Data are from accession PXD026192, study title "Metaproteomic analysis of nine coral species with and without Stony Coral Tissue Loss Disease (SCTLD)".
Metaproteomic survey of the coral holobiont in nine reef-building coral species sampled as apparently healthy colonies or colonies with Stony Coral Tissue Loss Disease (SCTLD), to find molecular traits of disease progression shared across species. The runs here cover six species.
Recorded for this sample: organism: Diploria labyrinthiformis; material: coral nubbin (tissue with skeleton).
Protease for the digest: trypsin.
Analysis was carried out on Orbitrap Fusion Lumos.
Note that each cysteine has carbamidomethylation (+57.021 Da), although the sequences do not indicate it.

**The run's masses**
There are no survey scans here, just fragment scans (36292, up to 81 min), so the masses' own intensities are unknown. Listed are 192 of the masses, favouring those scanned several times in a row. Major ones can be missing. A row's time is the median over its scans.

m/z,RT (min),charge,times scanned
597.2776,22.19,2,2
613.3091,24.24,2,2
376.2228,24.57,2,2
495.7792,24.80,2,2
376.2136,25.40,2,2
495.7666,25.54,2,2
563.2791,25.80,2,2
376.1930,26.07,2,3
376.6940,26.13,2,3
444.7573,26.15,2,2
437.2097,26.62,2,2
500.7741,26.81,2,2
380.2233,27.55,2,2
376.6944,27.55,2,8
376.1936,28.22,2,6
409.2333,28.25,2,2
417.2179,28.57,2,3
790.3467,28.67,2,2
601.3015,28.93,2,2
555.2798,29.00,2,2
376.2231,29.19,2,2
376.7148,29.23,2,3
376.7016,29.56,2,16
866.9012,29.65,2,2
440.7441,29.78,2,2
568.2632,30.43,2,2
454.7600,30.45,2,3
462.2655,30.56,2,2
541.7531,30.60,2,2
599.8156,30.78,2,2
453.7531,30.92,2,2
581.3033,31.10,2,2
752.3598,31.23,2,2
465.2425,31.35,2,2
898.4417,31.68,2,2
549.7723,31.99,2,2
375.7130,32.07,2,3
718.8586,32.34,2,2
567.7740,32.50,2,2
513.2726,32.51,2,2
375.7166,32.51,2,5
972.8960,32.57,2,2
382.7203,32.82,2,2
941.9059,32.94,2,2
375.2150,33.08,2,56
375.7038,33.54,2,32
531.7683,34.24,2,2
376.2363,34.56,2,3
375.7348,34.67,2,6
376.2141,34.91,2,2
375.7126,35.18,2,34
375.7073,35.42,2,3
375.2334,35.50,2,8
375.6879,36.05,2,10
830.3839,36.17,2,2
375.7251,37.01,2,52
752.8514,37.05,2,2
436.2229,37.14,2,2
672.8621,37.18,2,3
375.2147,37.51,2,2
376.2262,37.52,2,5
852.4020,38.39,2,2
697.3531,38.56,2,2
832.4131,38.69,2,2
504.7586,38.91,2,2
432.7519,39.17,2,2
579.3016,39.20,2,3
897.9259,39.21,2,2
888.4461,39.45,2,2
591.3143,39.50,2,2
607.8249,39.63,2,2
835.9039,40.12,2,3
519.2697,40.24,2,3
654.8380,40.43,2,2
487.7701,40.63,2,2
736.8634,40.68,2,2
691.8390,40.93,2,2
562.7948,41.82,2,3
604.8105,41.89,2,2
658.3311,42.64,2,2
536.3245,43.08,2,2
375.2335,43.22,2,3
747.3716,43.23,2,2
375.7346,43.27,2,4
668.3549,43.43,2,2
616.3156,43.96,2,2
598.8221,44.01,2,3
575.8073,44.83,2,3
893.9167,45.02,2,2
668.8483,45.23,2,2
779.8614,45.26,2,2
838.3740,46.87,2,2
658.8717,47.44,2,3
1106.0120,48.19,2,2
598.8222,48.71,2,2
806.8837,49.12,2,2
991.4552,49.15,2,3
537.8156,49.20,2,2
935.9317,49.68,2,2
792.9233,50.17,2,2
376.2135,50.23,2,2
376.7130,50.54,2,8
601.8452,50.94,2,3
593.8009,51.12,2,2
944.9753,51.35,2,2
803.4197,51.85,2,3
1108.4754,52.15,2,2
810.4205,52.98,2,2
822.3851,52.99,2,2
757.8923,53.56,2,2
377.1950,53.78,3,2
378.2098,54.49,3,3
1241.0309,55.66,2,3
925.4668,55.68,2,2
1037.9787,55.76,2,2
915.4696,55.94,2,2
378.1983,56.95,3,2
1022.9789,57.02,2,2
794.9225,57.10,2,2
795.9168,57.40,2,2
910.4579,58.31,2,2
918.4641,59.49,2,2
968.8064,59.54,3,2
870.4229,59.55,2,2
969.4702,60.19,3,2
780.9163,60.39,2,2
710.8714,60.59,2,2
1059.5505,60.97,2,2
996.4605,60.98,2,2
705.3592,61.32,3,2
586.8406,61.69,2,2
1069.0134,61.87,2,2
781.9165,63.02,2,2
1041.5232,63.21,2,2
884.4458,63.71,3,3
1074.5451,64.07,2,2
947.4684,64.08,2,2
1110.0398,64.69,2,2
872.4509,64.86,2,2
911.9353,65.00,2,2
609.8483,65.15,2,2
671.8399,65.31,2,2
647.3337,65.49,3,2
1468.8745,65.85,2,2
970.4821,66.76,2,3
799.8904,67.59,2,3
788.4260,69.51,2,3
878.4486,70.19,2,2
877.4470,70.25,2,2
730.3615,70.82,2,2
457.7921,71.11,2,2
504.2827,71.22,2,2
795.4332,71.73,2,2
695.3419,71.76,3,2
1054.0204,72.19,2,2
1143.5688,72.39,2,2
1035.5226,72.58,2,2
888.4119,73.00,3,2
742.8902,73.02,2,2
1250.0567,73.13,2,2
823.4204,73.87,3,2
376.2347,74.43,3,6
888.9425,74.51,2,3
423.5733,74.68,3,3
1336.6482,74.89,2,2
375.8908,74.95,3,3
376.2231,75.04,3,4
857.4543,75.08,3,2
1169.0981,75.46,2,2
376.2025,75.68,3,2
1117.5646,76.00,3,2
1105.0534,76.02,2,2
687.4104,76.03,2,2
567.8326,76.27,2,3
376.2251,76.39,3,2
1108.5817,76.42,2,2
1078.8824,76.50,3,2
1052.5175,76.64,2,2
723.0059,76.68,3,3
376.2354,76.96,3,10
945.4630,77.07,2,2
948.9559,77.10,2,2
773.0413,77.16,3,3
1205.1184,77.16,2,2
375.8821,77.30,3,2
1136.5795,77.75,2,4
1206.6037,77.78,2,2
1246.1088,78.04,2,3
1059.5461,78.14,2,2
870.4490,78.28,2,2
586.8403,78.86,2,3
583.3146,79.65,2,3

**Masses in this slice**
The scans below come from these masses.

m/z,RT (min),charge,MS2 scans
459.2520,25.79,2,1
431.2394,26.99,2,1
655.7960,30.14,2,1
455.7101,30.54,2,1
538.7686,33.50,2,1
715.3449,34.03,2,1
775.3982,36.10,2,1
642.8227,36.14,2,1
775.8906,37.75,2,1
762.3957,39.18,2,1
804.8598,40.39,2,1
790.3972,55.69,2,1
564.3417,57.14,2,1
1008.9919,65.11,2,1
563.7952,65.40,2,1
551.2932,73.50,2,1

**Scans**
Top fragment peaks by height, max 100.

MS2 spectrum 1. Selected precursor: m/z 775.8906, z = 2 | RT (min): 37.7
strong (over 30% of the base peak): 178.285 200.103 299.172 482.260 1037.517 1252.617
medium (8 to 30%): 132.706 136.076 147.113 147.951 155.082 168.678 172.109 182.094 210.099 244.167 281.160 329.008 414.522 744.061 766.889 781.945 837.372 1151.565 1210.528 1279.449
Fragment assignments:
ion	m/z
y1 +K	147.113
y4 +YAT	482.260
y9	1037.517
y10 +N	1151.565
y11 +T	1252.617
b2 +QA	200.103
b3 +V	299.172
b2-H2O	182.094
b3-H2O	281.160
b8-H2O	837.372
a2	172.109
precursor-H2O++	766.889
imm. Y	136.076
Interpretation: QAVTNPEN[Deamidated]TLYATK
Confidence in the match: highly likely

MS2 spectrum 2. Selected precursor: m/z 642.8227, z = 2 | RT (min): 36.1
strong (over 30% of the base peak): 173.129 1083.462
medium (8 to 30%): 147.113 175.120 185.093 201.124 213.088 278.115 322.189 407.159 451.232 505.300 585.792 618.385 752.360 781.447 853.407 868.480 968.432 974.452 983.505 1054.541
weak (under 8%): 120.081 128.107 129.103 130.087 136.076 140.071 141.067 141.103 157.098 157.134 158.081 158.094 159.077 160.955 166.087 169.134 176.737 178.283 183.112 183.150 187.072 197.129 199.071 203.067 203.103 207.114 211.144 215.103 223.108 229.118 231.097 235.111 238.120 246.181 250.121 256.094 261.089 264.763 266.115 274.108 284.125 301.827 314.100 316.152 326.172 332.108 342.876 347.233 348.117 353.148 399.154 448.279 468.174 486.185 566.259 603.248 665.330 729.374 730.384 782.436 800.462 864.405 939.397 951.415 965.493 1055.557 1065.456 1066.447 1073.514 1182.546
Fragment assignments:
ion	m/z
y1 +K	147.113
y2 +V	246.181
y3 +T	347.233
y4 +T	448.279
y5 +G	505.300
y6 +L	618.385
y7 +Y	781.447
y8 +S	868.480
y9 +D	983.505
y10 +A	1054.541
b2 +ET	231.097
y1-H2O	129.103
y1-NH3	130.087
y9-H2O	965.493
b2-H2O	213.088
b3-H2O	284.125
b4-H2O	399.154
b5-H2O	486.185
a2	203.103
imm. Y	136.076
Interpretation: ETADSYLGTTVK
Confidence in the match: almost certain

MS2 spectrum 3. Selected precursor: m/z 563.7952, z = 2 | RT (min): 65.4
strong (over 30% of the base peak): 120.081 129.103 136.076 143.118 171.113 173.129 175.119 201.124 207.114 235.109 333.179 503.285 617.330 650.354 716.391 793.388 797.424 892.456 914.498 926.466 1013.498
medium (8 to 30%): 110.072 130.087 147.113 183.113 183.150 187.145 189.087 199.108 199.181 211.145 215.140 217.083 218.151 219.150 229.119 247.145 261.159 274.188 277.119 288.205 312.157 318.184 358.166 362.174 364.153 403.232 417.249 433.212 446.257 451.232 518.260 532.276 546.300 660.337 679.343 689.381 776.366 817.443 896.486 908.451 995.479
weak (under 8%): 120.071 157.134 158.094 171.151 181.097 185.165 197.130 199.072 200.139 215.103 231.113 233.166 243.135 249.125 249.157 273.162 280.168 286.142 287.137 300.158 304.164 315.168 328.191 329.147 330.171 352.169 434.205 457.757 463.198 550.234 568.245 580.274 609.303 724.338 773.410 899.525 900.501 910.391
Fragment assignments:
ion	m/z
y1 +K	147.113
y2 +A	218.151
y3 +D	333.179
y5 +GI	503.285
y6 +F	650.354
y7 +F	797.424
y8 +E	926.466
y9 +S	1013.498
b2 +IS	201.124
b3 +E	330.171
y1-H2O	129.103
y1-NH3	130.087
y2-H2O	200.139
y3-H2O	315.168
y8-H2O	908.451
y9-H2O	995.479
b2-H2O	183.113
b3-H2O	312.157
a2	173.129
int. GID	286.142
int. IDA	300.158
int. FGI	318.184
int. FFG	352.169
int. SEF	364.153
int. FGID	433.212
imm. F	120.081
Interpretation: ISEFFGIDAK
Confidence in the match: almost certain

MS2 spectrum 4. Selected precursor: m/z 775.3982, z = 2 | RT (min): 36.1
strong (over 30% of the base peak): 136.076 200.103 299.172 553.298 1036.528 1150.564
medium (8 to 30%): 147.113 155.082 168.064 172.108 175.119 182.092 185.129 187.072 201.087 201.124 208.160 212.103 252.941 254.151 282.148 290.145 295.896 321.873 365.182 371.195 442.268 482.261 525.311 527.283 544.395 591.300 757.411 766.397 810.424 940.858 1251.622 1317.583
Against scan 1, this peptide measures about 0.98 Da lighter. Recurring here: scan 1's b2, b3, y1 and y4. Shifted by that mass: that scan's y9 to 1036.528, y10 to 1150.564, y11 to 1251.622.
Fragment assignments:
ion	m/z
y1 +K	147.113
y4 +YAT	482.261
y7 +NTL	810.424
y9 +PE	1036.528
y10 +N	1150.564
y11 +T	1251.622
b2 +QA	200.103
b3 +V	299.172
b2-H2O	182.092
b3-NH3	282.148
a2	172.108
precursor-H2O++	766.397
int. VT	201.124
int. NP	212.103
imm. Y	136.076
Interpretation: QAVTNPENTLYATK
Confidence in the match: almost certain

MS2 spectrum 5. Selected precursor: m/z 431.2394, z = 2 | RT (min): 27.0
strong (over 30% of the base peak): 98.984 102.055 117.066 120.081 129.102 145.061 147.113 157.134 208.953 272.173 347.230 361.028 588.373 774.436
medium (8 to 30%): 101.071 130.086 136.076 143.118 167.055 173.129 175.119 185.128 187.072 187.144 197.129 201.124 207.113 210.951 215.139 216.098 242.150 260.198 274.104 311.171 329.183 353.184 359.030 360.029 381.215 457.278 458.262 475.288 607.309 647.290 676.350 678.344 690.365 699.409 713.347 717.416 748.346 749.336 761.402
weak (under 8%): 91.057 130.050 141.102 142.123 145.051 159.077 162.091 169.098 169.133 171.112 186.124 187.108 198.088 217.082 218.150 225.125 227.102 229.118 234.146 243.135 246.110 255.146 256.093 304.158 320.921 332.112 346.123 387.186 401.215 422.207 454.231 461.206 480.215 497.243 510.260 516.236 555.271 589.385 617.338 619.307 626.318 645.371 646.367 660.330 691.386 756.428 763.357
Fragment assignments:
ion	m/z
y1 +K	147.113
y2 +I	260.198
y3 +S	347.230
y4 +Q	475.288
y5 +L	588.373
y6 +E	717.416
y7 +G	774.436
b2 +SG	145.061
b3 +E	274.104
b4 +L	387.186
y1-H2O	129.102
y1-NH3	130.086
y4-H2O	457.278
y4-NH3	458.262
y6-H2O	699.409
y7-H2O	756.428
b3-H2O	256.093
a2	117.066
a3	246.110
int. LQS-H2O	311.171
int. LQS	329.183
imm. Q	101.071
imm. E	102.055
Interpretation: SGELQSIK
Confidence in the match: almost certain

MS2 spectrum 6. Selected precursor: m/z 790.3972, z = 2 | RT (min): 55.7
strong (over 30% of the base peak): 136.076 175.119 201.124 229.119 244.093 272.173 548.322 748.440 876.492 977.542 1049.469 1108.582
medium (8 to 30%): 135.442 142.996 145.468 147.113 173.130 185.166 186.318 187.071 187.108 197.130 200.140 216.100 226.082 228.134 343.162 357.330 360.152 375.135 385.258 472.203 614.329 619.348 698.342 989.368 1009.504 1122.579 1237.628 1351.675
Fragment assignments:
ion	m/z
y1 +R	175.119
y2 +P	272.173
y3 +I	385.258
y4 +Y	548.322
y6 +SI	748.440
y7 +Q	876.492
y8 +T	977.542
y9 +M	1108.582
y10 +E	1237.628
y11 +N	1351.675
b2 +DI	229.119
b3 +N	343.162
b4 +E	472.203
a2	201.124
int. IN-CO	200.140
int. QS	216.100
int. NE-H2O	226.082
int. IN	228.134
int. NE	244.093
int. NEM	375.135
imm. Y	136.076
Interpretation: DINEMTQSIYIPR
Confidence in the match: almost certain

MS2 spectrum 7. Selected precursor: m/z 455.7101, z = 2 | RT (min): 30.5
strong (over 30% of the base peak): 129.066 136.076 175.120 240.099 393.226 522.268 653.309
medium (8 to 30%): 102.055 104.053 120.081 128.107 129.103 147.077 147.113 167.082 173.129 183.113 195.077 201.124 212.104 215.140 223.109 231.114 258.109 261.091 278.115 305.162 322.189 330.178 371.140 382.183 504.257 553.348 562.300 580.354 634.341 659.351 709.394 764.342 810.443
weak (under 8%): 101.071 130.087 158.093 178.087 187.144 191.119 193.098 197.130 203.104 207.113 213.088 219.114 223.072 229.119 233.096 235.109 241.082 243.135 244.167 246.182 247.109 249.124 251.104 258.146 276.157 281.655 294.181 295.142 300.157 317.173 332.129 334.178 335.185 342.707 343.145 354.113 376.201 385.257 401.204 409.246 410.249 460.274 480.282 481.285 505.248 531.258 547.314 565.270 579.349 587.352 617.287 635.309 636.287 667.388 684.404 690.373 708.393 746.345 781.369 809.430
Fragment assignments:
ion	m/z
y1 +R	175.120
y2 +F	322.189
y3 +A	393.226
y4 +E	522.268
y5 +M	653.309
b2 +QE	258.109
y1-NH3	158.093
y2-NH3	305.162
y3-NH3	376.201
y4-H2O	504.257
y5-NH3	636.287
y6-H2O	764.342
b2-H2O	240.099
b2-NH3	241.082
b3-H2O	371.140
a1	101.071
int. AF-CO	191.119
int. AF	219.114
int. EM-CO	233.096
int. EM	261.091
int. MEA	332.129
imm. E	102.055
imm. M	104.053
imm. F	120.081
Interpretation: QEMEAFR
Confidence in the match: highly likely

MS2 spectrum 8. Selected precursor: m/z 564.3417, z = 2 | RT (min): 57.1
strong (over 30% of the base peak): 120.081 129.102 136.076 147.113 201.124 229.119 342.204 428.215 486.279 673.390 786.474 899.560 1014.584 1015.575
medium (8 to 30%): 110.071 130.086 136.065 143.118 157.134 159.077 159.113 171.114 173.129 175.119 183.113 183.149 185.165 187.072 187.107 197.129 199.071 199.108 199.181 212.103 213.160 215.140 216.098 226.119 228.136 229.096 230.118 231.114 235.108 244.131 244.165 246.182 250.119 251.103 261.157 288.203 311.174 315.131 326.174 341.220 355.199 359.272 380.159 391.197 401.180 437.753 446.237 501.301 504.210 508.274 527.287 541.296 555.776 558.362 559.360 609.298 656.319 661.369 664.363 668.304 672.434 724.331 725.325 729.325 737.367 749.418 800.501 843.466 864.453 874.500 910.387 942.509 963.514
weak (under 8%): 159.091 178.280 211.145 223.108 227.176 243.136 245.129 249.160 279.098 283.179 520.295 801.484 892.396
Fragment assignments:
ion	m/z
y1 +K	147.113
y2 +V	246.182
y5 +QAL	558.362
y6 +D	673.390
y7 +I	786.474
y8 +L	899.560
y9 +D	1014.584
b2 +ID	229.119
b3 +L	342.204
y1-H2O	129.102
y1-NH3	130.086
a2	201.124
int. DQA	315.131
int. IDQA	428.215
Interpretation: IDLIDQALVK
Confidence in the match: almost certain

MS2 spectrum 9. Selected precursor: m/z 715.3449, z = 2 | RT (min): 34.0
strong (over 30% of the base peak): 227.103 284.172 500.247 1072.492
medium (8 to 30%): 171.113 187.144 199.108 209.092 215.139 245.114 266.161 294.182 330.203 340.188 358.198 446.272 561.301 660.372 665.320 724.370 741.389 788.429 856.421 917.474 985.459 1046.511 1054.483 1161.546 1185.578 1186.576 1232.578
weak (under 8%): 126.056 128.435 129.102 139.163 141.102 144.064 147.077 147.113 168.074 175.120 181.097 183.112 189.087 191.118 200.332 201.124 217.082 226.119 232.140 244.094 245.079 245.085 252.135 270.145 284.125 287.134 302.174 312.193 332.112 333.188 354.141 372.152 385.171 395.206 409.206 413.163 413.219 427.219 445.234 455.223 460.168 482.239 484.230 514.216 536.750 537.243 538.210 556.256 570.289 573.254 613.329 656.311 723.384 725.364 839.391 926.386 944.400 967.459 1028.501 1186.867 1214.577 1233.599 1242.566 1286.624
Fragment assignments:
ion	m/z
y1 +K	147.113
y2 +H	284.172
y3 +E	413.219
y4 +S	500.247
y5 +I	613.329
y6 +Q	741.389
y7 +D	856.421
y8 +E	985.459
y9 +S	1072.492
y9++	536.750
y10 +L	1185.578
y11 +T	1286.624
b1 +[Acetyl]-T	144.064
b2 +T	245.114
b3 +L	358.198
b4 +S	445.234
y1-H2O	129.102
y2-H2O	266.161
y3-H2O	395.206
y4-H2O	482.239
y6-H2O	723.384
y6-NH3	724.370
y7-NH3	839.391
y8-H2O	967.459
y8-H2O++	484.230
y9-H2O	1054.483
b2-H2O	227.103
b3-H2O	340.188
b4-H2O	427.219
b5-H2O	556.256
a3	330.203
int. LS-H2O	183.112
int. TL-CO	187.144
int. SE-CO	189.087
int. LS	201.124
int. TL	215.139
int. SE	217.082
int. DQ	244.094
int. ED	245.079
int. TLS	302.174
int. SED	332.112
int. SEH	354.141
int. SEDQ	460.168
y10 iso1	1186.576
Interpretation: [Acetyl]-TTLSEDQISEHK
Confidence in the match: almost certain

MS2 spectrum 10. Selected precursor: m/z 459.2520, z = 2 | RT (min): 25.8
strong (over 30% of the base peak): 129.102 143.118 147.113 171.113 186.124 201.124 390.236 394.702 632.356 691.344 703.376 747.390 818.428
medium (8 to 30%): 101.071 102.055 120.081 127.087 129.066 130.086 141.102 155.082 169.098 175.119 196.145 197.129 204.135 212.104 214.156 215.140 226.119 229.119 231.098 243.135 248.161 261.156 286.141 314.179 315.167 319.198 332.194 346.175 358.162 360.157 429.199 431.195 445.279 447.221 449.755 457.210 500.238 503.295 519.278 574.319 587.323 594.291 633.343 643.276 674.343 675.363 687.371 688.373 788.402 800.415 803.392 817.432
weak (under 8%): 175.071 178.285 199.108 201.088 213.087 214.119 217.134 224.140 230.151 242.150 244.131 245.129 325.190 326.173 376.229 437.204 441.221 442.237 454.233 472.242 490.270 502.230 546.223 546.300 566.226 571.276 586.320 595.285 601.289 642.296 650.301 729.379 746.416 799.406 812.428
Fragment assignments:
ion	m/z
y1 +K	147.113
y2 +T	248.161
y3 +A	319.198
y4 +A	390.236
y5 +E	519.278
y6 +L	632.356
y7 +D	747.390
y8 +A	818.428
b2 +VA	171.113
b3 +D	286.141
y1-H2O	129.102
y1-NH3	130.086
y2-H2O	230.151
y7-H2O	729.379
y8-H2O	800.415
a2	143.118
int. AAT-H2O	226.119
int. AAT	244.131
int. DLE	358.162
int. ADLE	429.199
imm. E	102.055
Interpretation: VADLEAATK
Confidence in the match: almost certain
Apparently also in the isolation window: QLTELQGK, 2+, precursor 458.76. Ions: y2 204.135, b2 242.150, y3 332.194, y4 445.279, b4 472.242, y5 574.319

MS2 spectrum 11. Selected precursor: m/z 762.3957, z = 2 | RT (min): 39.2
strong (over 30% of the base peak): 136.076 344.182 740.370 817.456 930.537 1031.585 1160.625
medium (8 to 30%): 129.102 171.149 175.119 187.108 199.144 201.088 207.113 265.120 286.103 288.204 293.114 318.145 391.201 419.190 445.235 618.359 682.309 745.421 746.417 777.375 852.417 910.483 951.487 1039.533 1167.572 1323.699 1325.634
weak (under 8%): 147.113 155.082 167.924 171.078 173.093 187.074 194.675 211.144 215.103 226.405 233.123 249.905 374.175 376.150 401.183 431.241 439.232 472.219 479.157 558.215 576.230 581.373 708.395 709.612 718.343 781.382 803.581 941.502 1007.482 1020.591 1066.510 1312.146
Fragment assignments:
ion	m/z
y1 +R	175.119
y2 +I	288.204
y5 +TQT	618.359
y6 +Q	746.417
y7 +A	817.456
y8 +I	930.537
y9 +T	1031.585
y10 +E	1160.625
y11 +Y	1323.699
b2 +EA	201.088
b9	1007.482
b5-H2O	576.230
a2	173.093
int. YE-CO	265.120
int. YE	293.114
int. ETI	344.182
imm. Y	136.076
Interpretation: EAYETIAQTQTIR
Confidence in the match: almost certain

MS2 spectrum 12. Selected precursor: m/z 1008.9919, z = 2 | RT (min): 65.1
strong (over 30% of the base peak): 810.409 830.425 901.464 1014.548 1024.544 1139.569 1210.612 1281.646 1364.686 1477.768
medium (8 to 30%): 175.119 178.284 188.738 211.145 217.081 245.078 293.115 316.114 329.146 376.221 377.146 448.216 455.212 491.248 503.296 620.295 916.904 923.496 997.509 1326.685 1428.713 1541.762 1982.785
Fragment assignments:
ion	m/z
y1 +R	175.119
y5	503.296
y8 +GSY	810.409
y9 +L	923.496
y10 +T	1024.544
y11 +D	1139.569
y12 +A	1210.612
y13 +A	1281.646
y15 +LM[Oxidation]	1541.762
b4	377.146
y14-CH4SO	1364.686
y15-CH4SO	1477.768
int. DT	217.081
int. DGGV	329.146
Interpretation: FDGGVLM[Oxidation]AADTLGSYGSLAR
Confidence in the match: almost certain

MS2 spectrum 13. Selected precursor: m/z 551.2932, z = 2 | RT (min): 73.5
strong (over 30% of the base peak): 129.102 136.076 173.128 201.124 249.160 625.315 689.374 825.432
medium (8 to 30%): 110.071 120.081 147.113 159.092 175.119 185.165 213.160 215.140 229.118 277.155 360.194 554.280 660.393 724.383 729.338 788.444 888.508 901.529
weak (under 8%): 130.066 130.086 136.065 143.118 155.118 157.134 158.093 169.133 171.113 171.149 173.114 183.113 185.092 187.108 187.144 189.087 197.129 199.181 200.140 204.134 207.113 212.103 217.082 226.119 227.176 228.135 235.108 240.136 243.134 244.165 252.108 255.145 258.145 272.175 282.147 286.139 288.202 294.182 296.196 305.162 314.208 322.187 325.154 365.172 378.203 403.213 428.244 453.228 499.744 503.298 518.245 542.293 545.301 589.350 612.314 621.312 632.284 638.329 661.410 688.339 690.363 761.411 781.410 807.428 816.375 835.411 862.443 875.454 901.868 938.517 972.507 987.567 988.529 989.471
Fragment assignments:
ion	m/z
y1 +R	175.119
y2 +F	322.187
y3 +M	453.228
y4 +T	554.280
y5 +A	625.315
y6 +V	724.383
y7 +T	825.432
y8 +L	938.517
b2 +YL	277.155
b3 +T	378.203
y1-NH3	158.093
y2-NH3	305.162
y7-H2O	807.428
b3-H2O	360.194
a2	249.160
precursor-H2O++	542.293
int. VA-CO	143.118
int. VA	171.113
int. TV-CO	173.128
int. TV-H2O	183.113
int. LT-CO	187.144
int. LT-H2O	197.129
int. TV	201.124
int. LT	215.140
int. LTV-H2O	296.196
int. LTV	314.208
imm. F	120.081
imm. Y	136.076
Interpretation: YLTVATMFR
Confidence in the match: almost certain

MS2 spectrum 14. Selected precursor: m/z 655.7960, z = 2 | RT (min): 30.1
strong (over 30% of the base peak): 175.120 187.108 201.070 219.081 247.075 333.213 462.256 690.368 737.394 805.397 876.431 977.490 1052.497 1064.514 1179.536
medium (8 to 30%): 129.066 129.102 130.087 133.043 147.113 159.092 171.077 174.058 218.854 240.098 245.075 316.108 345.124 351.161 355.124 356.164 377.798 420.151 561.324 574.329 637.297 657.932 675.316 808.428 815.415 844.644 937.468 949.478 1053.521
Fragment assignments:
ion	m/z
y1 +K	147.113
y3 +SV	333.213
y4 +E	462.256
y5 +V	561.324
y6 +E	690.368
y7 +N[Deamidated]	805.397
y8 +A	876.431
y10 +ST	1064.514
y11 +D	1179.536
b2 +MD	247.075
y1-H2O	129.102
y1-NH3	130.087
a2	219.081
int. SV	187.108
int. N[Deamidated]E	245.075
Interpretation: MDSTAN[Deamidated]EVESVK
Confidence in the match: almost certain

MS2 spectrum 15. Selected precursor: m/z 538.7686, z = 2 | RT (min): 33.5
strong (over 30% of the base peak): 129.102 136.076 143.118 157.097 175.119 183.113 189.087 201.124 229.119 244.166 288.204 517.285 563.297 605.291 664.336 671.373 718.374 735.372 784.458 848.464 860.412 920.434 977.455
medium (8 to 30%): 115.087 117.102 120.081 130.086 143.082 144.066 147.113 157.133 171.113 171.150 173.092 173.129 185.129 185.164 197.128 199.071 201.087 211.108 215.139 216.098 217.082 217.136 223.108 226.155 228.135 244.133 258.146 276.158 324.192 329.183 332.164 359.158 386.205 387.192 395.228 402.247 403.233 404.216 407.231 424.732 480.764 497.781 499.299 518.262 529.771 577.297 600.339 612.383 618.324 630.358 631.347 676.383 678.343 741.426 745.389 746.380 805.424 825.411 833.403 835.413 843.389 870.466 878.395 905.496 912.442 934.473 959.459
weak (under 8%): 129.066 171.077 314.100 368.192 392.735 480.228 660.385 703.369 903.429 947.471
Fragment assignments:
ion	m/z
y1 +R	175.119
y2 +I	288.204
y3 +D	403.233
y4 +D	518.262
y5 +S	605.291
y6 +L	718.374
y7 +D	833.403
y8 +S	920.434
y9 +G	977.455
b2 +VG	157.097
b3 +S	244.133
b4 +D	359.158
y3-NH3	386.205
y9-H2O	959.459
y9-H2O++	480.228
a2	129.102
Interpretation: VGSDLSDDIR
Confidence in the match: almost certain

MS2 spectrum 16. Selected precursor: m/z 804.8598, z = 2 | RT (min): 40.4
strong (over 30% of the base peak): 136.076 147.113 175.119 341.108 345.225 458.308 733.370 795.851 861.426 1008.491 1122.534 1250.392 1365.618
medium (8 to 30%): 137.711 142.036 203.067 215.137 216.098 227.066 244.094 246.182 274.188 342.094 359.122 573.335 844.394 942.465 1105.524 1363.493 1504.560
Fragment assignments:
ion	m/z
y1 +R	175.119
y2 +V	274.188
y3 +A	345.225
y4 +L	458.308
y5 +D	573.335
y6 +C	733.370
y7 +Q	861.426
y8 +F	1008.491
y9 +N	1122.534
y11 +DQ	1365.618
b2 +QD	244.094
b3 +D	359.122
y7-NH3	844.394
y9-NH3	1105.524
b2-NH3	227.066
b3-H2O	341.108
b3-NH3	342.094
a2	216.098
precursor-H2O++	795.851
Interpretation: QDDQNFQCDLAVR
Confidence in the match: almost certain

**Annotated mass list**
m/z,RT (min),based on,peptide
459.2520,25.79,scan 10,VADLEAATK
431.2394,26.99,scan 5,SGELQSIK
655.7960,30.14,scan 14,MDSTAN[Deamidated]EVESVK
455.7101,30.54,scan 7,QEMEAFR
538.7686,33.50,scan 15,VGSDLSDDIR
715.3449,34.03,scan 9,[Acetyl]-TTLSEDQISEHK
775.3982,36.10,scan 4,QAVTNPENTLYATK
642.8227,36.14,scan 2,ETADSYLGTTVK
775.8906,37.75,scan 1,QAVTNPEN[Deamidated]TLYATK
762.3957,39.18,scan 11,EAYETIAQTQTIR
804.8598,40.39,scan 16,QDDQNFQCDLAVR
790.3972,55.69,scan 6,DINEMTQSIYIPR
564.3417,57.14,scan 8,IDLIDQALVK
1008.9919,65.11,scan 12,FDGGVLM[Oxidation]AADTLGSYGSLAR
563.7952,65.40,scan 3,ISEFFGIDAK
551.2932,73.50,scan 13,YLTVATMFR